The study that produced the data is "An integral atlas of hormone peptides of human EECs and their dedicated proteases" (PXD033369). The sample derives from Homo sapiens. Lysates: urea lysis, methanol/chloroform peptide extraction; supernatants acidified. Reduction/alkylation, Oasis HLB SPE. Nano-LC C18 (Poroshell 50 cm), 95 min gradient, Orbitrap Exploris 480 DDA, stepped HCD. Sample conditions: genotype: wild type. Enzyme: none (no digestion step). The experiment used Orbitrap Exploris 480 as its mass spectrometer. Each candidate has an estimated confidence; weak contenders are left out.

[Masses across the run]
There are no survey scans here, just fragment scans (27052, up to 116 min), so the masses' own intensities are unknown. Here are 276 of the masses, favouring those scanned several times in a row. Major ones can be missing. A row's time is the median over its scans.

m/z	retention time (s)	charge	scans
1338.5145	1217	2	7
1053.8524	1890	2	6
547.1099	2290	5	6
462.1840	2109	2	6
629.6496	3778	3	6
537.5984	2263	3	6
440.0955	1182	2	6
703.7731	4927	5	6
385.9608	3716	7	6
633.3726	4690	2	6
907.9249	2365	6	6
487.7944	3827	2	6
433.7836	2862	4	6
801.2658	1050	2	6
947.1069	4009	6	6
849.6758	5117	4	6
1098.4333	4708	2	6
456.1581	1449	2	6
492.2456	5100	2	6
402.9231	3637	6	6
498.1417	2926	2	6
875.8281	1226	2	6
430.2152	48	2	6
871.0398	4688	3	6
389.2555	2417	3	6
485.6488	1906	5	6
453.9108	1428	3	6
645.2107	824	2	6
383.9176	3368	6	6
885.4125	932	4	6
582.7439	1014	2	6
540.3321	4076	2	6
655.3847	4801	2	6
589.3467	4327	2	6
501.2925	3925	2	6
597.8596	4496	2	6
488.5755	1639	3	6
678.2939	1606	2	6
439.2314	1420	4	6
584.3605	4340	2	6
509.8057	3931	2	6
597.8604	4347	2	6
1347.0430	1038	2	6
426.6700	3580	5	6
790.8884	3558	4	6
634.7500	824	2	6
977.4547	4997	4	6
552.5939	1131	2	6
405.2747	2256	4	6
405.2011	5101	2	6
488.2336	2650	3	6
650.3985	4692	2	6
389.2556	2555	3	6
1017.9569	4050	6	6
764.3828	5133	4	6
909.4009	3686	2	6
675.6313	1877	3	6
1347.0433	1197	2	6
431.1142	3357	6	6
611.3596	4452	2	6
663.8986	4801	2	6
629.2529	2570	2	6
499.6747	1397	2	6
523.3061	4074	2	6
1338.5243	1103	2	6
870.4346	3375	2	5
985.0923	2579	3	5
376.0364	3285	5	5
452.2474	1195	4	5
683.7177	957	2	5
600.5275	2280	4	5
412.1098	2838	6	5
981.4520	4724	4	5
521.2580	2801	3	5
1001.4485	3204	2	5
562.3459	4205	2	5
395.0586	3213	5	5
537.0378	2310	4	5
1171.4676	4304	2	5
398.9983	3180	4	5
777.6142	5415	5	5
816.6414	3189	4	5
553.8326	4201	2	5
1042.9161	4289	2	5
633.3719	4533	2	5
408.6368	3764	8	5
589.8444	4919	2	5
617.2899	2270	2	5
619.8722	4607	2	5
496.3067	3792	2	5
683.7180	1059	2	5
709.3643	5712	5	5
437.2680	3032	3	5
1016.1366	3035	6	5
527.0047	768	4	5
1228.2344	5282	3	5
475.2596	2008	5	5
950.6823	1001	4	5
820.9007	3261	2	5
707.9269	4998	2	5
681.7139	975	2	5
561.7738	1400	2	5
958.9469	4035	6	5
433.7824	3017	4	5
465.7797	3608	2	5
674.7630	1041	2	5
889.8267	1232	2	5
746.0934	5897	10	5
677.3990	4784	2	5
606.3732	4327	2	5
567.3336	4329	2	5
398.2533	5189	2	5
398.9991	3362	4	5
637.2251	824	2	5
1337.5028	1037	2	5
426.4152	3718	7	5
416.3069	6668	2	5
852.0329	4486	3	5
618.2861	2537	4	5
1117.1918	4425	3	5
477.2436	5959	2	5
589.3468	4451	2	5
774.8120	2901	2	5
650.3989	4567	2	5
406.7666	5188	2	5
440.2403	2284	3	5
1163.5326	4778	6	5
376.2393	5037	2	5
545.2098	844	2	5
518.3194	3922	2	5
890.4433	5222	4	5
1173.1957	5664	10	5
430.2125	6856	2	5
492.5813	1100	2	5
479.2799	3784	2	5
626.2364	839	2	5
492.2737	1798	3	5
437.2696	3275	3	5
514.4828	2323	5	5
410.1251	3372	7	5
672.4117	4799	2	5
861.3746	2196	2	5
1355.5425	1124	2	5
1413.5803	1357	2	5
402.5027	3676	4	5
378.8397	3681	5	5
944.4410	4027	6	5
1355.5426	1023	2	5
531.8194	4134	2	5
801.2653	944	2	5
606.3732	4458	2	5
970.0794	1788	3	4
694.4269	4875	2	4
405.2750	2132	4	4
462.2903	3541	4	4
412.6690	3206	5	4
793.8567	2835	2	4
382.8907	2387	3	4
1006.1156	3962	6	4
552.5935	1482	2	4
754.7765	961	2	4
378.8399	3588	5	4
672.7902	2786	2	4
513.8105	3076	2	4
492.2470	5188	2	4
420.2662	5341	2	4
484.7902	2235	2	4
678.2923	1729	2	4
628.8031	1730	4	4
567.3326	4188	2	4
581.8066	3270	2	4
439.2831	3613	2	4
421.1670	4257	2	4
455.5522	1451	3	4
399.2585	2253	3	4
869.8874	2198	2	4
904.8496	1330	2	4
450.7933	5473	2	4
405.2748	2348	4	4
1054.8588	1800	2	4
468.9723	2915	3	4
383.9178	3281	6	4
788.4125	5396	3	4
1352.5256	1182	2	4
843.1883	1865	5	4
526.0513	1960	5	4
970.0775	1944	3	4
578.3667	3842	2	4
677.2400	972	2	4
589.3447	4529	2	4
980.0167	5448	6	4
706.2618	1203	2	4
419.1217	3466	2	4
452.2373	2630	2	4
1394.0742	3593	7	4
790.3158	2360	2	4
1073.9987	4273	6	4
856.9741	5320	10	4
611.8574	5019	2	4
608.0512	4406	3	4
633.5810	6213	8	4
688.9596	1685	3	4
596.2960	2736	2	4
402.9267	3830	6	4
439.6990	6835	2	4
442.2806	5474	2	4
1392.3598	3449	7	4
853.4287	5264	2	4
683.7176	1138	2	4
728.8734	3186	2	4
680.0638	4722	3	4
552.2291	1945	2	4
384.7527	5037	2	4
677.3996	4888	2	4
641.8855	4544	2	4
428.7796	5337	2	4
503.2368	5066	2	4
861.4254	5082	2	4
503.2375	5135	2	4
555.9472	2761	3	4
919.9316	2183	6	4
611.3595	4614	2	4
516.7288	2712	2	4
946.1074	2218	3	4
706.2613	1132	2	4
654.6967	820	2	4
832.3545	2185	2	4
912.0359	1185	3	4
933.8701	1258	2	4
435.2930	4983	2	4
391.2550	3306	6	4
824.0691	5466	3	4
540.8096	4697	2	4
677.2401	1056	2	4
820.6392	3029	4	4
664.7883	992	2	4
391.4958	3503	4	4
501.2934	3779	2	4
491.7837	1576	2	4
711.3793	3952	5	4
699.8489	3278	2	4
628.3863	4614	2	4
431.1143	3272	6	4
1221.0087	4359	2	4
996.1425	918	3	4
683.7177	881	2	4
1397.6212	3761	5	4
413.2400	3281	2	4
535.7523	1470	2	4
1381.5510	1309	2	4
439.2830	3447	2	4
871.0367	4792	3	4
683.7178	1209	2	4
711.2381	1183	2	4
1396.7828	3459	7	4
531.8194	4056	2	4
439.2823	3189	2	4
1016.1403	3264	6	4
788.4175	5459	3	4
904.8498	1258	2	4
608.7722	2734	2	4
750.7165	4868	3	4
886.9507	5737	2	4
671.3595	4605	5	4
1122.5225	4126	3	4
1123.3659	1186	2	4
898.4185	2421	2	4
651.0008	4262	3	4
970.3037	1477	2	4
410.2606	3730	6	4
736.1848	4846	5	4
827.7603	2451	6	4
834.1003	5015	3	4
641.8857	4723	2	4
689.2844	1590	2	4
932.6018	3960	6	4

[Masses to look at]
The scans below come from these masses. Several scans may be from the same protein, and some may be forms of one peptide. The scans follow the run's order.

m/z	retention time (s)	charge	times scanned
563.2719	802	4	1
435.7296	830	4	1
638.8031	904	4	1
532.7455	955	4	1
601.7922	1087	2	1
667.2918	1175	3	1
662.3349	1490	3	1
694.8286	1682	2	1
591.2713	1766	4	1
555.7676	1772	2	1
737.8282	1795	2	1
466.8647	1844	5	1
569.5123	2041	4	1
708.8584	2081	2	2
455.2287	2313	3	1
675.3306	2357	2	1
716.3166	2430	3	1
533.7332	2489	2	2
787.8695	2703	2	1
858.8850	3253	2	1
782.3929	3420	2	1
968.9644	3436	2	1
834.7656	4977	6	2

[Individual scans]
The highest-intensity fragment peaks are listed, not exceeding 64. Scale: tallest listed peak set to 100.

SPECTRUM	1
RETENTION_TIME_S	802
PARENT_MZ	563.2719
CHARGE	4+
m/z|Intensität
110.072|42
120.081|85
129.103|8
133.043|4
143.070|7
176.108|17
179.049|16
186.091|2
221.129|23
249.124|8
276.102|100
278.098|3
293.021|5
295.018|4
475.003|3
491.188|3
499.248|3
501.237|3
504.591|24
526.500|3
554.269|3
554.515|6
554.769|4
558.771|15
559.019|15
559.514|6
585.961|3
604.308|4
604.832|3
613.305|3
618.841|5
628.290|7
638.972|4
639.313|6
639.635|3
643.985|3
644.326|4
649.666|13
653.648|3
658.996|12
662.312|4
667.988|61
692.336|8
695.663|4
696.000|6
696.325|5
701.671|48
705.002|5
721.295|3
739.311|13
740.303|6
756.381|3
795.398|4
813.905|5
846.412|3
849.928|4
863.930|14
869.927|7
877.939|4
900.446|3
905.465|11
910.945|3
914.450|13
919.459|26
Explained peaks: y1 (179.05), y2 (276.10), y10^2+ (628.29), y11^2+ (692.34), y12^2+ (756.38), y12^3+ (504.59), y13^2+ (813.91), y14^2+ (877.94), y15^3+ (638.97), y16^3+ (667.99), y17^3+ (701.67), b2 (249.12), b6 (739.31), b14^2+ (869.93), b15^2+ (919.46), b15^3+ (613.31), b16^3+ (659.00), b6-H2O (721.30), b9-NH3^2+ (554.27), b15-NH3^2+ (910.95), a2 (221.13), prec-H2O^4+ (558.77), prec-NH3^4+ (559.02), imm(H) (110.07), imm(F) (120.08), imm(C(cam)) (133.04), b9-NH3^2+ 13C (554.77)
What it could be:
* FTSC[Carbamidomethyl]KDKKEIRAC[Carbamidomethyl]NVHPC[Carbamidomethyl]: 99%
Protein: Spondin-1 (SPON1, Q9HCB6)

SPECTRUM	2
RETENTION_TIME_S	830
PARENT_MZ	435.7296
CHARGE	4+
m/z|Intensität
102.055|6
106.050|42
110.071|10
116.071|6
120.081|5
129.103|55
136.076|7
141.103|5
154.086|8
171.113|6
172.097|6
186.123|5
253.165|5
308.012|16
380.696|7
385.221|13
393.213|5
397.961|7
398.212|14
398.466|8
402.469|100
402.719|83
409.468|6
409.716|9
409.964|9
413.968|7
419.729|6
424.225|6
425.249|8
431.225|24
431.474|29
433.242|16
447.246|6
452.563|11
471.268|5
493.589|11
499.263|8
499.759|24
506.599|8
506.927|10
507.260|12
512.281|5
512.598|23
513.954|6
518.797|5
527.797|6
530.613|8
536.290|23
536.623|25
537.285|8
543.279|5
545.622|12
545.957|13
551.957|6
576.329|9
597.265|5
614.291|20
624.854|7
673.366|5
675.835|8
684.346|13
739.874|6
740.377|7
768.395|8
Explained peaks: y1 (106.05), y9^2+ (499.76), y12^3+ (452.56), b3 (385.22), b4 (499.26), b5 (614.29), b11^2+ (675.84), b12^3+ (493.59), b13^2+ (768.40), b13^3+ (512.60), b14^3+ (545.62), b2-NH3 (253.17), b5-NH3 (597.27), a4 (471.27), prec-H2O^4+ (431.23), prec-NH3^4+ (431.47), imm(Y) (136.08), b14^3+ 13C (545.96)
What it could be:
* LRDNDKTRYMGKGVS: 99%
Protein: Alpha-enolase (ENO1, P06733)

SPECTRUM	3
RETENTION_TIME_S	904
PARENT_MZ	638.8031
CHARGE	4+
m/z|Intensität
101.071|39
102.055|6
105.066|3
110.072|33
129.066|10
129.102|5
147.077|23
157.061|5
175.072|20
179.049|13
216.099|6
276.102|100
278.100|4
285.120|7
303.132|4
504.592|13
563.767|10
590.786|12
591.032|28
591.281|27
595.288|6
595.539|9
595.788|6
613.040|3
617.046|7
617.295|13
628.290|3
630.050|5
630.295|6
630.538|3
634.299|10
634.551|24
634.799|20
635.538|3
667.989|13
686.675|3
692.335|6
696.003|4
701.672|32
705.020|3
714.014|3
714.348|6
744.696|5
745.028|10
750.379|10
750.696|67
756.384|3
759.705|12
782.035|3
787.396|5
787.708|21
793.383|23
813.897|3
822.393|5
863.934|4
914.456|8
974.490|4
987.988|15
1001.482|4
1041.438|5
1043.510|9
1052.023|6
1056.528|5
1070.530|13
Compared with scan 1, the neutral mass is about 302.12 Da heavier. The peaks in common include scan 1's y2, y10^2+, y11^2+, y12^2+, y12^3+, y13^2+, y16^3+ and y17^3+. Moved by the same mass, divided by the ion's charge: that scan's b6 to 1041.44 (b9 here), b15^2+ to 1070.53 (b18^2+ here), b15^3+ to 714.01 (b18^3+ here), b16^3+ to 759.71 (b19^3+ here).
Explained peaks: y1 (179.05), y2 (276.10), y9^2+ (563.77), y10^2+ (628.29), y11^2+ (692.34), y12^2+ (756.38), y12^3+ (504.59), y13^2+ (813.90), y16^2+ (1001.48), y16^3+ (667.99), y17^3+ (701.67), y18^3+ (750.70), y19^3+ (793.38), y19^4+ (595.29), y20^3+ (822.39), y20^4+ (617.05), b2 (175.07), b3 (303.13), b9 (1041.44), b18^2+ (1070.53), b18^3+ (714.01), b19^3+ (759.71), b2-H2O (157.06), b3-H2O (285.12), a2 (147.08), prec-H2O^4+ (634.30), prec-NH3^4+ (634.55), int SQ (216.10), imm(Q) (101.07), imm(E) (102.06), imm(H) (110.07), y19^4+ 13C (595.54), y19^4+ 13C2 (595.79), y20^4+ 13C (617.30), prec-NH3^4+ 13C (634.80), b18^3+ 13C (714.35)
What it could be:
* SSQFTSC[Carbamidomethyl]KDKKEIRAC[Carbamidomethyl]NVHPC[Carbamidomethyl]: 99%
Protein: Spondin-1 (SPON1, Q9HCB6)

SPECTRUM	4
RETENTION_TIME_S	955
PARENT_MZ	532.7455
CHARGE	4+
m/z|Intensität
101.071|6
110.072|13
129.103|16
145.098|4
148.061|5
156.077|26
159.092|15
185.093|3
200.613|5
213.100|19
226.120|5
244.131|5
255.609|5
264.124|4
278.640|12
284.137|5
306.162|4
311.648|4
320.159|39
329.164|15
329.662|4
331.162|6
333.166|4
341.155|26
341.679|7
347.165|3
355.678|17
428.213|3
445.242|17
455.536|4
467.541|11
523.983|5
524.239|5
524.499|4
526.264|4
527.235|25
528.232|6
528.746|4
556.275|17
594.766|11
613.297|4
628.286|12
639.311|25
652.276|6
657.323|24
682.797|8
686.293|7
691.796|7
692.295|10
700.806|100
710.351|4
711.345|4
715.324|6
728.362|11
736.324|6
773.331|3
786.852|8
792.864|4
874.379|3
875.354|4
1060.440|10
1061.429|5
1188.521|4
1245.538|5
Explained peaks: y1 (156.08), y2 (213.10), y3 (284.14), y4 (341.16), y5 (527.24), y5^2+ (264.12), y6 (628.29), y7 (715.32), y8 (875.35), y10 (1060.44), y11 (1188.52), y11^2+ (594.77), y12^2+ (652.28), y13^2+ (700.81), y13^3+ (467.54), y14^2+ (736.32), y15^2+ (786.85), b2 (244.13), b3 (331.16), b4 (428.21), b5 (556.28), b5^2+ (278.64), b6 (657.32), b6^2+ (329.16), b7 (728.36), y13-H2O^2+ (691.80), y13-NH3^2+ (692.30), b2-H2O (226.12), b6-H2O (639.31), b6-H2O^2+ (320.16), b7-H2O (710.35), b7-H2O^2+ (355.68), b10-NH3^2+ (526.26), b15-NH3^2+ (792.86), prec-H2O^4+ (528.23), int SP (185.09), int PDKGQC[Carbamidomethyl] (686.29), imm(Q) (101.07), imm(H) (110.07), imm(W) (159.09)
What it could be:
* KDSPQTAPDKGQC[Carbamidomethyl]STWGAGH: 99%
Protein: Mucin-6 (MUC6, Q6W4X9)

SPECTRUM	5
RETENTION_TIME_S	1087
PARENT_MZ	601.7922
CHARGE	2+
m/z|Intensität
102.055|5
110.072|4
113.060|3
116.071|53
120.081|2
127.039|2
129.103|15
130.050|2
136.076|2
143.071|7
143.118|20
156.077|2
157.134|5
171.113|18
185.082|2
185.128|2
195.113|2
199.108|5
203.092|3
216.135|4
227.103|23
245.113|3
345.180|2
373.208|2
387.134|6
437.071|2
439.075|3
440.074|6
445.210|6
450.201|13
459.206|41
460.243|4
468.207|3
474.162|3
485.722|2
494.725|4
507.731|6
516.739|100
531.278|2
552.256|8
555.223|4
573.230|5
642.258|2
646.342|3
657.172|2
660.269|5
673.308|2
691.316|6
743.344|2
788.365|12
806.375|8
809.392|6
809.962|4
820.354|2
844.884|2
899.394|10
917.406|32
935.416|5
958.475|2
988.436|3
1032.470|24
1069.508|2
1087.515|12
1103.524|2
Explained peaks: y1 (116.07), y2 (245.11), y3 (373.21), y4 (460.24), y6 (646.34), y7 (806.38), y8 (935.42), y8^2+ (468.21), y9 (1032.47), y9^2+ (516.74), y10 (1103.52), y10^2+ (552.26), b2 (171.11), b7 (743.34), b9 (958.48), b10 (1087.52), y2-H2O (227.10), y7-H2O (788.37), y8-H2O (917.41), y8-H2O^2+ (459.21), y9-H2O^2+ (507.73), b10-H2O (1069.51), a2 (143.12), int SK (216.14), int SKE (345.18), int PEC[Carbamidomethyl] (387.13), int PEC[Carbamidomethyl]SVS (660.27), imm(E) (102.06)
What it could be:
* VAPEC[Carbamidomethyl]SVSKEP: 99%
Protein: Mucin-6 (MUC6, Q6W4X9)

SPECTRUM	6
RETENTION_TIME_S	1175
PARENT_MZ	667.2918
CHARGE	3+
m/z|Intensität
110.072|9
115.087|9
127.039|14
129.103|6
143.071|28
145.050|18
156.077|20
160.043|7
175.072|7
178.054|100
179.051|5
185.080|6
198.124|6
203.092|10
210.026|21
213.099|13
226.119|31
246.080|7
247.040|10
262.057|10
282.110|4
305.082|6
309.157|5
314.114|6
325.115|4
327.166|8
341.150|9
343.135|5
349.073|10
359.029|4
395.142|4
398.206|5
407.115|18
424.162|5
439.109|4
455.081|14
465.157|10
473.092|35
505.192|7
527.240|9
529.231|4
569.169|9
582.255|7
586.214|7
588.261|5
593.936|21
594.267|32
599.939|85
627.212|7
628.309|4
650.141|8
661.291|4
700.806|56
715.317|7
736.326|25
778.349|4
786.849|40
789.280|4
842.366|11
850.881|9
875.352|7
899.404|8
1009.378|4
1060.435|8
Compared with scan 4, this peptide measures about 128.10 Da lighter. Recurring here: that scan's y2, y5, y7, y8, y10, y13^2+, y14^2+ and y15^2+. Moved by the same mass: that scan's b6 to 529.23 (b5 here).
Explained peaks: y1 (156.08), y2 (213.10), y5 (527.24), y7 (715.32), y8 (875.35), y10 (1060.44), y13^2+ (700.81), y14^2+ (736.33), y15^2+ (786.85), y16^2+ (850.88), y17^2+ (899.40), y17^3+ (599.94), b5 (529.23), y16-NH3^2+ (842.37), b3-H2O (282.11), b6-H2O (582.26), a2 (175.07), prec-H2O^3+ (661.29), int PQT-H2O (309.16), int PQT (327.17), int PQTA (398.21), imm(H) (110.07)
What it could be:
* DSPQTAPDKGQC[Carbamidomethyl]STWGAGH: 99%
Protein: Mucin-6 (MUC6, Q6W4X9)

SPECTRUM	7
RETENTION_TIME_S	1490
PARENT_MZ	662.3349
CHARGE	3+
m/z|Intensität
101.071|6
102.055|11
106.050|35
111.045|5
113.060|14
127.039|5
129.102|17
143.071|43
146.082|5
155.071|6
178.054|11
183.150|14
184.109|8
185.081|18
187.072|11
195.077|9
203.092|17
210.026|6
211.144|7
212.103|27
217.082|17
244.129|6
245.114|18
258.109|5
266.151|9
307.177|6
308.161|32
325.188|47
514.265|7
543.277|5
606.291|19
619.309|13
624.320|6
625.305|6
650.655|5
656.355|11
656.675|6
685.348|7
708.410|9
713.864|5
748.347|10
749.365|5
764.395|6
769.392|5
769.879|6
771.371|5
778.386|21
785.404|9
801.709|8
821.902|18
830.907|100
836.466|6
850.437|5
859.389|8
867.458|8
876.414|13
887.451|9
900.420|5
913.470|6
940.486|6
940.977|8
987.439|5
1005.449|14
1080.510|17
Explained peaks: y1 (106.05), y6 (619.31), y7 (748.35), y8 (876.41), y9 (1005.45), y15^2+ (830.91), y16^2+ (887.45), y17^3+ (624.32), b2 (212.10), b3 (325.19), b8 (867.46), b17^2+ (940.49), y2-H2O (217.08), y8-NH3 (859.39), y9-H2O (987.44), y15-H2O^2+ (821.90), b2-NH3 (195.08), b3-H2O (307.18), b3-NH3 (308.16), b8-NH3 (850.44), a2 (184.11), int PL-CO (183.15), int GE (187.07), int PL (211.14), int EQ (258.11), int QEKQ (514.27), int PSKET (543.28), imm(Q) (101.07), imm(E) (102.06)
What it could be:
* NPLPSKETIEQEKQAGES: 90%
Protein: Thymosin beta-4 (TMSB4X, P62328)

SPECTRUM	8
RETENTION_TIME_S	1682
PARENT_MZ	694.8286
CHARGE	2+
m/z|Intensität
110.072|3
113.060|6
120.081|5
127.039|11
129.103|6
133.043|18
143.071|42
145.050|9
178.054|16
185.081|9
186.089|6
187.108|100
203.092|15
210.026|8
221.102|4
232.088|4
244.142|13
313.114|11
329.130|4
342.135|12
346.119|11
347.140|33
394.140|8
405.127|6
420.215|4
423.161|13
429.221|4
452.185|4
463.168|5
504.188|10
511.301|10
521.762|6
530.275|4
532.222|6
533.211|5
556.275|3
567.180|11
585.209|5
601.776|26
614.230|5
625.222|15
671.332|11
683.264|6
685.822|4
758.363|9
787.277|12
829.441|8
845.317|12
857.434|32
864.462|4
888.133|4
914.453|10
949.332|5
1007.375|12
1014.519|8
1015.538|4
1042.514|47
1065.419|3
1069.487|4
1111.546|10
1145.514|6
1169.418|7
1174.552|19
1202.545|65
Explained peaks: y2 (187.11), y3 (347.14), y5 (532.22), y11 (1145.51), b2 (244.14), b5 (511.30), b6 (671.33), b7 (758.36), b8 (857.43), b8^2+ (429.22), b9 (914.45), b10 (1042.51), b10^2+ (521.76), b11 (1202.55), b11^2+ (601.78), y3-H2O (329.13), b8-H2O^2+ (420.22), a8 (829.44), a10 (1014.52), a11 (1174.55), prec-H2O^2+ (685.82), int GQ (186.09), int GQC[Carbamidomethyl] (346.12), imm(C(cam)) (133.04)
What it could be:
* RSPGLC[Carbamidomethyl]SVGQC[Carbamidomethyl]PA: 99%
Protein: Mucin-6 (MUC6, Q6W4X9)

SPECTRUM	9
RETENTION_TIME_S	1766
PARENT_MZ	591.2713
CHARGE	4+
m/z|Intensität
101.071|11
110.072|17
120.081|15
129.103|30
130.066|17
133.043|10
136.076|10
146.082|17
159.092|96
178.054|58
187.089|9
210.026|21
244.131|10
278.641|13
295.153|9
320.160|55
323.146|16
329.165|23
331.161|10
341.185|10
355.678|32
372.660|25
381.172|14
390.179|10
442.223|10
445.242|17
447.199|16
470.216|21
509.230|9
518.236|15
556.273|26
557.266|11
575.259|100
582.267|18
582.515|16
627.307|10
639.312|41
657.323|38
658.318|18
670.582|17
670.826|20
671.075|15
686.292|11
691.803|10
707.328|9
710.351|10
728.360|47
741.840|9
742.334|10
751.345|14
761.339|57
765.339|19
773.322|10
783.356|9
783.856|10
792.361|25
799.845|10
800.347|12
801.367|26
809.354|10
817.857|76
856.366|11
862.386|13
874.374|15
Compared with scan 4, this peptide measures about 234.10 Da heavier. Shared peaks include scan 4's b2, b3, b5, b5^2+, b6, b6^2+ and b7. Moved by the same mass: that scan's y1 to 390.18 (y3 here), y2 to 447.20 (y4 here), y3 to 518.24 (y5 here), y4 to 575.26 (y6 here), y5 to 761.34 (y7 here).
Explained peaks: y3 (390.18), y4 (447.20), y5 (518.24), y6 (575.26), y7 (761.34), y7^2+ (381.17), y8 (862.39), y15^2+ (817.86), b2 (244.13), b3 (331.16), b5 (556.27), b5^2+ (278.64), b6 (657.32), b6^2+ (329.17), b7 (728.36), b12^2+ (627.31), b13^2+ (707.33), b15^2+ (801.37), b6-H2O (639.31), b6-H2O^2+ (320.16), b7-H2O (710.35), b7-H2O^2+ (355.68), b14-H2O^2+ (741.84), b14-NH3^2+ (742.33), b15-H2O^2+ (792.36), int GAGH (323.15), int PDK (341.19), int PDKGQC[Carbamidomethyl] (686.29), imm(Q) (101.07), imm(H) (110.07), imm(F) (120.08), imm(C(cam)) (133.04), imm(W) (159.09)
What it could be:
* KDSPQTAPDKGQC[Carbamidomethyl]STWGAGHFS: 99%
Protein: Mucin-6 (MUC6, Q6W4X9)

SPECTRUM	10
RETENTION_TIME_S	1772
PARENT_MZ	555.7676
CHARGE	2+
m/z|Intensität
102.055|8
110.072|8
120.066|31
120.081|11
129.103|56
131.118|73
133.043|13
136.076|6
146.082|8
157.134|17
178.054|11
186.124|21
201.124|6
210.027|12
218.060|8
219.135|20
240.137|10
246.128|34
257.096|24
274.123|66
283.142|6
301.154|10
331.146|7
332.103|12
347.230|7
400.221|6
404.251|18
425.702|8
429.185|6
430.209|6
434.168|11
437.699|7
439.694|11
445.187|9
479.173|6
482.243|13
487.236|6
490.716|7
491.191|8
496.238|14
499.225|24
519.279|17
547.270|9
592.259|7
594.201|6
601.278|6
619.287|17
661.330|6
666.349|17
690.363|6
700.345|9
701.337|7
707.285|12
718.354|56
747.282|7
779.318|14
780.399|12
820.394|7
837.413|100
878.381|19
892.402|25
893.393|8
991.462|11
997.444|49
Explained peaks: y1 (120.07), y2 (219.14), y3 (347.23), y4 (404.25), y5 (519.28), y6 (666.35), y8 (837.41), y9 (997.44), y9^2+ (499.23), b2 (274.12), b3 (331.15), b4 (445.19), b5 (592.26), b6 (707.29), b8 (892.40), b9 (991.46), b9^2+ (496.24), y1-H2O (102.06), y2-H2O (201.12), y8-NH3 (820.39), y9-NH3^2+ (490.72), b7-NH3 (747.28), b8-H2O^2+ (437.70), b9-H2O^2+ (487.24), a2 (246.13), int GK (186.12), int C[Carbamidomethyl]G (218.06), int DGK (301.15), int C[Carbamidomethyl]GN (332.10), int DGKV (400.22), int GNFD (434.17), int C[Carbamidomethyl]GNF (479.17), imm(F) (120.08), imm(C(cam)) (133.04)
What it could be:
* LC[Carbamidomethyl]GNFDGKVT: 99%
Protein: Mucin-6 (MUC6, Q6W4X9)

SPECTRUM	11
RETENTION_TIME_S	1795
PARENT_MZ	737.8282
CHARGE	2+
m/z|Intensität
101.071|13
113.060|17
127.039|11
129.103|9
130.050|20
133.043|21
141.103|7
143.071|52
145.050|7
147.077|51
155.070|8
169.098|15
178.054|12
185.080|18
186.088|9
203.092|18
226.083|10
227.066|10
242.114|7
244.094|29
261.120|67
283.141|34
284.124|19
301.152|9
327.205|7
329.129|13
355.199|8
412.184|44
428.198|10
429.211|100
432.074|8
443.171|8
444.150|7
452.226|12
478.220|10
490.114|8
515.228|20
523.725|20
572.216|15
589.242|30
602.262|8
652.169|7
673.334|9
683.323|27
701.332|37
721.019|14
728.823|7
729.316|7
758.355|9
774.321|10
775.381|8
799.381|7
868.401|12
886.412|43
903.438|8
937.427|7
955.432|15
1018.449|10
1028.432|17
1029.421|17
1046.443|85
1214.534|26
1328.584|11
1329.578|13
Explained peaks: y1 (147.08), y2 (261.12), y4 (429.21), y5 (589.24), y7 (774.32), b3 (242.11), b4 (355.20), b5 (515.23), b6 (602.26), b7 (701.33), b8 (758.36), b9 (886.41), b10 (1046.44), b12 (1214.53), b13 (1328.58), y1-NH3 (130.05), y2-NH3 (244.09), y4-NH3 (412.18), y5-NH3 (572.22), b7-H2O (683.32), b9-H2O (868.40), b10-H2O (1028.43), b10-NH3 (1029.42), a4 (327.21), a7 (673.33), a10 (1018.45), prec-H2O^2+ (728.82), prec-NH3^2+ (729.32), int PA-CO (141.10), int PA (169.10), int GQ (186.09), int PAN (283.14), int C[Carbamidomethyl]PA (329.13), int PGLC[Carbamidomethyl] (428.20), int GQC[Carbamidomethyl]P (443.17), imm(Q) (101.07), imm(C(cam)) (133.04), b13 13C (1329.58)
What it could be:
* SPGLC[Carbamidomethyl]SVGQC[Carbamidomethyl]PANQ: 99%
Protein: Mucin-6 (MUC6, Q6W4X9)

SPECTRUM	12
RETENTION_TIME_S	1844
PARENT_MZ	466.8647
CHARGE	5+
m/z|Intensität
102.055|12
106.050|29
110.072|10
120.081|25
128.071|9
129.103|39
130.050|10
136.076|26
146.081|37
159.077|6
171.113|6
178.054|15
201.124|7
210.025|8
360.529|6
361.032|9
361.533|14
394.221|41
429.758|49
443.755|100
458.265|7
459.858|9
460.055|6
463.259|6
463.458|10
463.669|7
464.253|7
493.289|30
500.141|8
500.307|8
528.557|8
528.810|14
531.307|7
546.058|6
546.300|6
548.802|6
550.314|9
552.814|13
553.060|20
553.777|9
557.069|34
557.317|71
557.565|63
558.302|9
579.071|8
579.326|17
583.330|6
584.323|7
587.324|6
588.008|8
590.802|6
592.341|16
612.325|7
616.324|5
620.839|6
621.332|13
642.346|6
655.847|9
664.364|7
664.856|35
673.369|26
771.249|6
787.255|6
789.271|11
Explained peaks: y1 (106.05), y13^2+ (673.37), b6^2+ (394.22), b7^2+ (443.76), b8^2+ (493.29), b10^2+ (592.34), b12^3+ (463.26), y12-NH3^2+ (616.32), y13-H2O^2+ (664.36), y13-NH3^2+ (664.86), b10-H2O^2+ (583.33), prec-NH3^5+ (463.46), imm(F) (120.08)
What it could be:
* NRRFVNVVPTFGKKKGPNANS: 90%
Protein: Ubiquitin-like FUBI-ribosomal protein eS30 fusion protein (FAU, P62861)

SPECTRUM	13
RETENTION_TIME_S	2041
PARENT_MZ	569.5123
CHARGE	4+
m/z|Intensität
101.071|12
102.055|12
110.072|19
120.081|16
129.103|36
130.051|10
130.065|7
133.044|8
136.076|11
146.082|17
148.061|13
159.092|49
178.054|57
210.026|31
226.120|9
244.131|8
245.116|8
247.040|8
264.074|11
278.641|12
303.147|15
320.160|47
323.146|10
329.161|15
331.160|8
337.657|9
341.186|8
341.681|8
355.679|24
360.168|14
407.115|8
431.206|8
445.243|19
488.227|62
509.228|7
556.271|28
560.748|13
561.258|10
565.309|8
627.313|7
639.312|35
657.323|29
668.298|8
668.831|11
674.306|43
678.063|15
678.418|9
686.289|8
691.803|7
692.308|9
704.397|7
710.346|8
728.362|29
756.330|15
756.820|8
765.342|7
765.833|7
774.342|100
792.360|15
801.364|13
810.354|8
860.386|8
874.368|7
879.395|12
Against scan 9, this peptide measures about 87.04 Da lighter. Shared peaks include scan 9's b3, b5, b5^2+, b6, b6^2+, b7, b12^2+ and b15^2+. Shifted by that mass: scan 9's y3 to 303.15 (y2 here), y4 to 360.17 (y3 here), y5 to 431.21 (y4 here), y6 to 488.23 (y5 here), y7 to 674.31 (y6 here).
Explained peaks: y2 (303.15), y3 (360.17), y4 (431.21), y5 (488.23), y6 (674.31), y6^2+ (337.66), y12^2+ (668.30), y14^2+ (774.34), y16^2+ (860.39), b2 (244.13), b3 (331.16), b5 (556.27), b5^2+ (278.64), b6 (657.32), b6^2+ (329.16), b7 (728.36), b12^2+ (627.31), b15^2+ (801.36), y14-H2O^2+ (765.34), y14-NH3^2+ (765.83), b2-H2O (226.12), b6-H2O (639.31), b6-H2O^2+ (320.16), b7-H2O (710.35), b7-H2O^2+ (355.68), b15-H2O^2+ (792.36), int GAGH (323.15), imm(Q) (101.07), imm(H) (110.07), imm(F) (120.08), imm(C(cam)) (133.04), imm(W) (159.09)
What it could be:
* KDSPQTAPDKGQC[Carbamidomethyl]STWGAGHF: 99%
Protein: Mucin-6 (MUC6, Q6W4X9)

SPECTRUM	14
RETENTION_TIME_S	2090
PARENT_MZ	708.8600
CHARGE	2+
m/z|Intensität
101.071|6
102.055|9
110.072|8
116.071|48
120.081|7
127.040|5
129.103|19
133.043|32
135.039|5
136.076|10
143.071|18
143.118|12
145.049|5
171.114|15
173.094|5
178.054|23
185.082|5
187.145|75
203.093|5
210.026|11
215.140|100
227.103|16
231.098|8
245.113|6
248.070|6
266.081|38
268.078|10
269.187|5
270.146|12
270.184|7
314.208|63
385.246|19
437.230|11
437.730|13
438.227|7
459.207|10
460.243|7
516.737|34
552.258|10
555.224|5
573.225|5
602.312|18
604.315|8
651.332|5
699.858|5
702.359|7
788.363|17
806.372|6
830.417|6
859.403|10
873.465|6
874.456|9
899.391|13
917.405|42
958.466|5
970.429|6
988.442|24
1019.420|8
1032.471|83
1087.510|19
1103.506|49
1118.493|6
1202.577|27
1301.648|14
Relative to scan 5, this peptide measures about 214.14 Da heavier. Recurring here: scan 5's y1, y2, y4, y7, y9, y9^2+, y10 and y10^2+. Moved by the same mass: that scan's b2 to 385.25 (b4 here), b10 to 1301.65 (b12 here).
Explained peaks: y1 (116.07), y2 (245.11), y4 (460.24), y7 (806.37), y9 (1032.47), y9^2+ (516.74), y10 (1103.51), y10^2+ (552.26), y11 (1202.58), b2 (215.14), b3 (314.21), b4 (385.25), b12 (1301.65), b12^2+ (651.33), y2-H2O (227.10), y7-H2O (788.36), y8-H2O (917.41), y8-H2O^2+ (459.21), a2 (187.15), prec-H2O^2+ (699.86), int VA-CO (143.12), int VA (171.11), int C[Carbamidomethyl]S (248.07), imm(E) (102.06), imm(C(cam)) (133.04)
What it could be:
* TLVAPEC[Carbamidomethyl]SVSKEP: 99%
Protein: Mucin-6 (MUC6, Q6W4X9)

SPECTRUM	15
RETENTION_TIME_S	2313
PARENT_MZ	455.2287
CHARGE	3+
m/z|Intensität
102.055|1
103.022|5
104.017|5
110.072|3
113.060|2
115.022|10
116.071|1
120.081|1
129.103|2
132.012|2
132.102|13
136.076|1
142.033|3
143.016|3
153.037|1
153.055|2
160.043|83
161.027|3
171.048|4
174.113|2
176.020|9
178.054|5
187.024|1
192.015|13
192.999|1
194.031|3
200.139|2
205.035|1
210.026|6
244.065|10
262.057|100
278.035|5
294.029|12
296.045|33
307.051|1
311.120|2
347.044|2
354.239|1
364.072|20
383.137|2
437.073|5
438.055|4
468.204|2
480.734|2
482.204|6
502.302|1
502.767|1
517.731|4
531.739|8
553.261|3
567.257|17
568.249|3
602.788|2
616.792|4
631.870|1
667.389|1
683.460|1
Explained peaks: y1 (132.10), b2 (311.12), b7^2+ (482.20), b8^2+ (531.74), b9^2+ (567.26), b10^2+ (616.79), imm(E) (102.06), imm(H) (110.07)
What it could be:
* [Acetyl]-MHKEEHEVAVL: 90%
Protein: Interferon-induced transmembrane protein 1 (IFITM1, P13164)

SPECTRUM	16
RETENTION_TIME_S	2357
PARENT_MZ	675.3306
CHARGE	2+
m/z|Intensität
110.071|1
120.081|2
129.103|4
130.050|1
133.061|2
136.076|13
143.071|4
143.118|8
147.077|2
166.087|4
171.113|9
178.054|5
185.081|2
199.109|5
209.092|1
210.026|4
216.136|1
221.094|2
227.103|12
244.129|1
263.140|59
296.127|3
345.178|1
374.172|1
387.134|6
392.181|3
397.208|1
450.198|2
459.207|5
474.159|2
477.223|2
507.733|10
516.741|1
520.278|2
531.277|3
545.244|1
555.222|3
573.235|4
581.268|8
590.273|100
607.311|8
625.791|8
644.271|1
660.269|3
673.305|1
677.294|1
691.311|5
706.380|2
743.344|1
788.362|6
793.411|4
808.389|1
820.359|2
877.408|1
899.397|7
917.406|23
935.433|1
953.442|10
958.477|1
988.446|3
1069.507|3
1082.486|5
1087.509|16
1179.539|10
Relative to scan 5, this peptide measures about 147.08 Da heavier. The peaks in common include that scan's b2, b7, b9 and b10. Moved by the same mass: that scan's y1 to 263.14 (y2 here), y2 to 392.18 (y3 here), y3 to 520.28 (y4 here), y4 to 607.31 (y5 here), y6 to 793.41 (y7 here).
Explained peaks: y1 (166.09), y2 (263.14), y3 (392.18), y4 (520.28), y5 (607.31), y6 (706.38), y7 (793.41), y8 (953.44), y8^2+ (477.22), y9 (1082.49), y10 (1179.54), y10^2+ (590.27), y11^2+ (625.79), b2 (171.11), b4 (397.21), b6 (644.27), b7 (743.34), b9 (958.48), b10 (1087.51), y3-H2O (374.17), y6-NH3^2+ (345.18), y8-H2O (935.43), y10-H2O^2+ (581.27), b10-H2O (1069.51), a2 (143.12), int PE-CO (199.11), int PE-H2O (209.09), int SK (216.14), int PE (227.10), int PEC[Carbamidomethyl] (387.13), int PEC[Carbamidomethyl]SV (573.24), int PEC[Carbamidomethyl]SVS (660.27), imm(F) (120.08)
What it could be:
* VAPEC[Carbamidomethyl]SVSKEPF: 90%
Protein: Mucin-6 (MUC6, Q6W4X9)

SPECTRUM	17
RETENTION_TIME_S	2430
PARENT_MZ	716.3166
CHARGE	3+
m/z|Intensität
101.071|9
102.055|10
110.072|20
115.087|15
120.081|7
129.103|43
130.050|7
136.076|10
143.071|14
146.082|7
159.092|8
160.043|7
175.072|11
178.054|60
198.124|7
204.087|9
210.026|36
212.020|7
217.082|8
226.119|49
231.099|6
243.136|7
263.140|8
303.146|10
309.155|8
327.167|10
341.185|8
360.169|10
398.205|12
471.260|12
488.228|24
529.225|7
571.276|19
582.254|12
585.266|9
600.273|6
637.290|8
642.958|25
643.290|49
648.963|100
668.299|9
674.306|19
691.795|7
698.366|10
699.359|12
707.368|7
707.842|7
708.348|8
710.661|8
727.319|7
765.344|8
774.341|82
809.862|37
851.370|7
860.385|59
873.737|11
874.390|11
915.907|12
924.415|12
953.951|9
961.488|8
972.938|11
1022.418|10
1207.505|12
Against scan 13, the neutral mass is about 128.09 Da lighter. Recurring here: scan 13's y2, y3, y5, y6, y12^2+, y14^2+ and y16^2+. Shifted by that mass: scan 13's b6 to 529.23 (b5 here), b7 to 600.27 (b6 here).
Explained peaks: y2 (303.15), y3 (360.17), y5 (488.23), y6 (674.31), y9 (1022.42), y11 (1207.51), y12^2+ (668.30), y14^2+ (774.34), y15^2+ (809.86), y16^2+ (860.39), y17^2+ (924.42), y18^2+ (972.94), y18^3+ (648.96), b5 (529.23), b6 (600.27), b12^2+ (643.29), y14-H2O^2+ (765.34), y16-H2O^2+ (851.37), y17-NH3^2+ (915.91), b6-H2O (582.25), a2 (175.07), int PQ-CO (198.12), int PQ (226.12), int PQT-H2O (309.16), int PQT (327.17), int PDK (341.19), int PQTA (398.21), imm(Q) (101.07), imm(H) (110.07), imm(F) (120.08), imm(W) (159.09)
What it could be:
* DSPQTAPDKGQC[Carbamidomethyl]STWGAGHF: 99%
Protein: Mucin-6 (MUC6, Q6W4X9)

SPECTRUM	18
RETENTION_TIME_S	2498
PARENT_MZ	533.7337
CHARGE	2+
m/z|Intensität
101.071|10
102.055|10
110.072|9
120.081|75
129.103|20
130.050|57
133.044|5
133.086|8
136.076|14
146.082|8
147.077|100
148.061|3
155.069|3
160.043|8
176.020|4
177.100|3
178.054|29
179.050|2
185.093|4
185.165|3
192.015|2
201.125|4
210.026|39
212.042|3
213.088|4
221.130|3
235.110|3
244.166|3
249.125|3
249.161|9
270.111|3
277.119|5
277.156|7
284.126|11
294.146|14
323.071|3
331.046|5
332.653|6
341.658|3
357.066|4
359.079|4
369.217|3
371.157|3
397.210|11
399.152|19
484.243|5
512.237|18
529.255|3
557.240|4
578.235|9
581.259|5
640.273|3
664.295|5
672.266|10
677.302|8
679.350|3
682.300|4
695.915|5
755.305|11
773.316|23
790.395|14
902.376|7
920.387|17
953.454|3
Explained peaks: y1 (147.08), y2 (294.15), b2 (213.09), b3 (270.11), b4 (399.15), b5 (512.24), b6 (672.27), b7 (773.32), b8 (920.39), y1-NH3 (130.05), y2-NH3 (277.12), b7-H2O (755.31), b8-H2O (902.38), a2 (185.09), a4 (371.16), a5 (484.24), int TF-CO (221.13), int TF (249.13), int PGE (284.13), int PGEI (397.21), int PGEIC[Carbamidomethyl] (557.24), imm(Q) (101.07), imm(E) (102.06), imm(F) (120.08), imm(C(cam)) (133.04)
What it could be:
* DPGEIC[Carbamidomethyl]TFQ: 99%
Protein: Mucin-6 (MUC6, Q6W4X9)

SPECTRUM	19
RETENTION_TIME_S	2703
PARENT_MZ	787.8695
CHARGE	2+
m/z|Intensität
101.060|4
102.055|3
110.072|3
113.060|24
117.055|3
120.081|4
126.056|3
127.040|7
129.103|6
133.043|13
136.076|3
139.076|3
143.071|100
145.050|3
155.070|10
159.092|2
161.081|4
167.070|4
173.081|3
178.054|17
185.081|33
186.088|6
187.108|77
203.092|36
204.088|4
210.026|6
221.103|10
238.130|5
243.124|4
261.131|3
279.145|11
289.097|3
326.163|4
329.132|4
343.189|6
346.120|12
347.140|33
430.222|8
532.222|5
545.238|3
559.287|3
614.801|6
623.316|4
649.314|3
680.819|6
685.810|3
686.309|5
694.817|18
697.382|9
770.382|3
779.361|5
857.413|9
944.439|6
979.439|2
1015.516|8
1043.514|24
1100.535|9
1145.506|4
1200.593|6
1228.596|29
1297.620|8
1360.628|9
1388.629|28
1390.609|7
Compared with scan 8, the neutral mass is about 186.08 Da heavier. Recurring here: that scan's y2, y3, y5 and y11. Shifted by that mass: that scan's b2 to 430.22 (b3 here), b5 to 697.38 (b6 here), b6 to 857.41 (b7 here), b7 to 944.44 (b8 here), b8 to 1043.51 (b9 here).
Explained peaks: y2 (187.11), y3 (347.14), y5 (532.22), y11 (1145.51), b2 (343.19), b3 (430.22), b6 (697.38), b7 (857.41), b8 (944.44), b9 (1043.51), b10 (1100.54), b11 (1228.60), b11^2+ (614.80), b12 (1388.63), b12^2+ (694.82), b2-NH3 (326.16), b12-H2O^2+ (685.81), b12-NH3^2+ (686.31), a9 (1015.52), a11 (1200.59), a12 (1360.63), prec-NH3^2+ (779.36), int GQ (186.09), int QC[Carbamidomethyl] (289.10), int GQC[Carbamidomethyl] (346.12), imm(C(cam)) (133.04), imm(W) (159.09)
What it could be:
* WRSPGLC[Carbamidomethyl]SVGQC[Carbamidomethyl]PA: 75%
* RWSPGLC[Carbamidomethyl]SVGQC[Carbamidomethyl]PA: 25%
Protein: Mucin-6 (MUC6, Q6W4X9), if the peptide is right

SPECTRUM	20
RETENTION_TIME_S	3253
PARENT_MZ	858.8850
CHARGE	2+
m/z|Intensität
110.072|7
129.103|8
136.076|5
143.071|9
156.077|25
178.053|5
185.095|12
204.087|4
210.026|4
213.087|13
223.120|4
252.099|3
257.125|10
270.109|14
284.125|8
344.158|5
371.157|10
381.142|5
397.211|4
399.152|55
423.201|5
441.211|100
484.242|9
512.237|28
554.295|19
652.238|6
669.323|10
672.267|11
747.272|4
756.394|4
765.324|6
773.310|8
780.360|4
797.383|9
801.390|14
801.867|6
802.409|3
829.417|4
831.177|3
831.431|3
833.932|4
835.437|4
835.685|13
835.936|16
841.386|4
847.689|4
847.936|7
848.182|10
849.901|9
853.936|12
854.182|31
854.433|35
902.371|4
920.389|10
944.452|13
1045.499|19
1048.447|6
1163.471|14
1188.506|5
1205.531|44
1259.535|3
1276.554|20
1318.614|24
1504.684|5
Against scan 18, this peptide measures about 650.30 Da heavier. Recurring here: that scan's b2, b3, b4, b5, b6, b7 and b8. Moved by the same mass: that scan's y1 to 797.38 (y7 here), y2 to 944.45 (y8 here).
Explained peaks: y1 (156.08), y2 (257.13), y3 (344.16), y4 (441.21), y5 (554.30), y6 (669.32), y7 (797.38), y8 (944.45), y9 (1045.50), y10 (1205.53), y11 (1318.61), y13 (1504.68), b2 (213.09), b3 (270.11), b4 (399.15), b5 (512.24), b6 (672.27), b7 (773.31), b8 (920.39), b9 (1048.45), b10 (1163.47), b11 (1276.55), y4-H2O (423.20), y7-NH3 (780.36), y10-NH3 (1188.51), b3-H2O (252.10), b4-H2O (381.14), b8-H2O (902.37), b11-NH3 (1259.54), a2 (185.10), a4 (371.16), a5 (484.24), int PGE (284.13), int PGEI (397.21), imm(H) (110.07)
What it could be:
* DPGEIC[Carbamidomethyl]TFQDIPSTH: 99%
Protein: Mucin-6 (MUC6, Q6W4X9)

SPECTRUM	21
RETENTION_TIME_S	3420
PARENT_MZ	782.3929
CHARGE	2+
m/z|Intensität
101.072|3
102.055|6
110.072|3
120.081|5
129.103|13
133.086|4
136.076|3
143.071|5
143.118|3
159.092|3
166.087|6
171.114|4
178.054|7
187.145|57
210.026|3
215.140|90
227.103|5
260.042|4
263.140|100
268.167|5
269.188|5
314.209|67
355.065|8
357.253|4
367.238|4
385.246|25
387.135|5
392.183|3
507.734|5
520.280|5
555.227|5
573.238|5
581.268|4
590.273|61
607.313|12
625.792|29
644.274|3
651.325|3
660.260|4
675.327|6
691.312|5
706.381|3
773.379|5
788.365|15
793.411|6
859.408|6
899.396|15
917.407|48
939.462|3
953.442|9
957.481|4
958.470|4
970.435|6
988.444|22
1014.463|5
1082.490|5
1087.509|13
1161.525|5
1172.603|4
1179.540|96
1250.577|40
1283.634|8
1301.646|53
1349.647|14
Compared with scan 14, the neutral mass is about 147.07 Da heavier. The peaks in common include that scan's b2, b3, b4, b12 and b12^2+. Moved by the same mass: scan 14's y1 to 263.14 (y2 here), y2 to 392.18 (y3 here), y4 to 607.31 (y5 here), y7 to 953.44 (y8 here), y9 to 1179.54 (y10 here).
Explained peaks: y1 (166.09), y2 (263.14), y3 (392.18), y4 (520.28), y5 (607.31), y6 (706.38), y7 (793.41), y8 (953.44), y9 (1082.49), y10 (1179.54), y10^2+ (590.27), y11 (1250.58), y11^2+ (625.79), y12 (1349.65), y12^2+ (675.33), b2 (215.14), b3 (314.21), b4 (385.25), b9 (957.48), b11 (1172.60), b12 (1301.65), b12^2+ (651.33), y10-H2O (1161.53), y10-H2O^2+ (581.27), b4-H2O (367.24), b9-H2O (939.46), b12-H2O (1283.63), a2 (187.15), a4 (357.25), int VA-CO (143.12), int VA (171.11), int PE (227.10), int VAP (268.17), int PEC[Carbamidomethyl] (387.14), int PEC[Carbamidomethyl]SV (573.24), imm(E) (102.06), imm(F) (120.08)
What it could be:
* TLVAPEC[Carbamidomethyl]SVSKEPF: 99%
Protein: Mucin-6 (MUC6, Q6W4X9)

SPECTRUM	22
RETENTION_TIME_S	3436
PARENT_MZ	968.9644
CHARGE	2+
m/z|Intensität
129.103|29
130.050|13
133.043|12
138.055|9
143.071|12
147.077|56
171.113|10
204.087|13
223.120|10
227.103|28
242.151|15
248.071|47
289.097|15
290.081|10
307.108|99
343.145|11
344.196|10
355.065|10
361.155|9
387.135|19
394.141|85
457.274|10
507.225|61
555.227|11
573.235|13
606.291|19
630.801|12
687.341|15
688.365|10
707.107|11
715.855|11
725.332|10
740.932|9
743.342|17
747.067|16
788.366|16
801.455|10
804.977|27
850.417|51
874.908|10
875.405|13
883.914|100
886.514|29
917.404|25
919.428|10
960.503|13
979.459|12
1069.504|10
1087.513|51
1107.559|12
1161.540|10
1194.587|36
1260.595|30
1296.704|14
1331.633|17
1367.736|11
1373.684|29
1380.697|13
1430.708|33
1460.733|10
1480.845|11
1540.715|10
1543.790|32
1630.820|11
Compared with scan 16, the neutral mass is about 587.27 Da heavier. Recurring here: scan 16's b2, b7 and b10. Shifted by that mass: that scan's y2 to 850.42 (y7 here), y3 to 979.46 (y8 here), y4 to 1107.56 (y9 here), y5 to 1194.59 (y10 here), y7 to 1380.70 (y12 here).
Explained peaks: y1 (147.08), y2 (307.11), y3 (394.14), y4 (507.23), y5 (606.29), y7 (850.42), y8 (979.46), y9 (1107.56), y10 (1194.59), y12 (1380.70), y13 (1540.72), y15^2+ (883.91), y16^2+ (919.43), b2 (171.11), b7 (743.34), b10 (1087.51), b12 (1331.63), b13 (1430.71), b13^2+ (715.86), b14 (1543.79), b15 (1630.82), y1-NH3 (130.05), y2-H2O (289.10), y2-NH3 (290.08), y15-H2O^2+ (874.91), y15-NH3^2+ (875.41), b7-H2O (725.33), b10-H2O (1069.50), int PE (227.10), int C[Carbamidomethyl]S (248.07), int LSC[Carbamidomethyl]-H2O (343.15), int PFV (344.20), int LSC[Carbamidomethyl] (361.16), int PEC[Carbamidomethyl] (387.14), int PEC[Carbamidomethyl]SV (573.24), imm(C(cam)) (133.04)
What it could be:
* VAPEC[Carbamidomethyl]SVSKEPFVLSC[Carbamidomethyl]Q: 99%
Protein: Mucin-6 (MUC6, Q6W4X9)

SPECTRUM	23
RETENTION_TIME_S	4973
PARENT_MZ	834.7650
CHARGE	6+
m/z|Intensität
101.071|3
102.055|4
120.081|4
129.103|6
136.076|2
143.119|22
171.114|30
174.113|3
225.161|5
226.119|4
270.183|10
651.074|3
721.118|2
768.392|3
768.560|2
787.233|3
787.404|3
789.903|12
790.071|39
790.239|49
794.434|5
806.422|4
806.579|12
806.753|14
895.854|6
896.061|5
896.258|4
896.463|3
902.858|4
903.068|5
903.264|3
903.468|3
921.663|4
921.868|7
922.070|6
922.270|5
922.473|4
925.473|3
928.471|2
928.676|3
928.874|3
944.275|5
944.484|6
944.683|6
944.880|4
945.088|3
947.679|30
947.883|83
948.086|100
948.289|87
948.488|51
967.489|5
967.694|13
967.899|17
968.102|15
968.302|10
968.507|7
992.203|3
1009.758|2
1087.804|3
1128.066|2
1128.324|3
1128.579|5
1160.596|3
Explained peaks: none
What it could be: none found

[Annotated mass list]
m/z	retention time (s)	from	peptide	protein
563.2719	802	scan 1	FTSC[Carbamidomethyl]KDKKEIRAC[Carbamidomethyl]NVHPC[Carbamidomethyl]	SPON1
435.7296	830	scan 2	LRDNDKTRYMGKGVS	ENO1
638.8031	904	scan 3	SSQFTSC[Carbamidomethyl]KDKKEIRAC[Carbamidomethyl]NVHPC[Carbamidomethyl]	SPON1
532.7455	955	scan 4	KDSPQTAPDKGQC[Carbamidomethyl]STWGAGH	MUC6
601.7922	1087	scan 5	VAPEC[Carbamidomethyl]SVSKEP	MUC6
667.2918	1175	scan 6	DSPQTAPDKGQC[Carbamidomethyl]STWGAGH	MUC6
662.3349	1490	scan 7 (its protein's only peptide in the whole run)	NPLPSKETIEQEKQAGES	TMSB4X (rests on one peptide)
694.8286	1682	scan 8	RSPGLC[Carbamidomethyl]SVGQC[Carbamidomethyl]PA	MUC6
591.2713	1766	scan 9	KDSPQTAPDKGQC[Carbamidomethyl]STWGAGHFS	MUC6
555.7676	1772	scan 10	LC[Carbamidomethyl]GNFDGKVT	MUC6
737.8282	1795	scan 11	SPGLC[Carbamidomethyl]SVGQC[Carbamidomethyl]PANQ	MUC6
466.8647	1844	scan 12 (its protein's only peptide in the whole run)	NRRFVNVVPTFGKKKGPNANS	FAU (rests on one peptide)
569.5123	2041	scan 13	KDSPQTAPDKGQC[Carbamidomethyl]STWGAGHF	MUC6
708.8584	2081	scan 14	TLVAPEC[Carbamidomethyl]SVSKEP	MUC6
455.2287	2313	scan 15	[Acetyl]-MHKEEHEVAVL	IFITM1
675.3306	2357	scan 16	VAPEC[Carbamidomethyl]SVSKEPF	MUC6
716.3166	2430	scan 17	DSPQTAPDKGQC[Carbamidomethyl]STWGAGHF	MUC6
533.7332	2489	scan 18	DPGEIC[Carbamidomethyl]TFQ	MUC6
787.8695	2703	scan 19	WRSPGLC[Carbamidomethyl]SVGQC[Carbamidomethyl]PA (uncertain)	MUC6, if the peptide is right
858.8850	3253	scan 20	DPGEIC[Carbamidomethyl]TFQDIPSTH	MUC6
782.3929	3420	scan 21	TLVAPEC[Carbamidomethyl]SVSKEPF	MUC6
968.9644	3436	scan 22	VAPEC[Carbamidomethyl]SVSKEPFVLSC[Carbamidomethyl]Q	MUC6
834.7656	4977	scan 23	unknown	-

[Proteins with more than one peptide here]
- Scans 1 and 3: 2 peptides of Spondin-1 (SPON1, Q9HCB6). These scans cover residues 787-807 of its 807 residues.
- Scans 4, 5, 6, 8, 9, 10, 11, 13, 14, 16, 17, 18, 20, 21 and 22: 15 peptides of Mucin-6 (MUC6, Q6W4X9). These scans cover residues 33-54, 175-184, 208-222, 237-255 and 292-306 of its 2439 residues. Scan 19 may belong here too.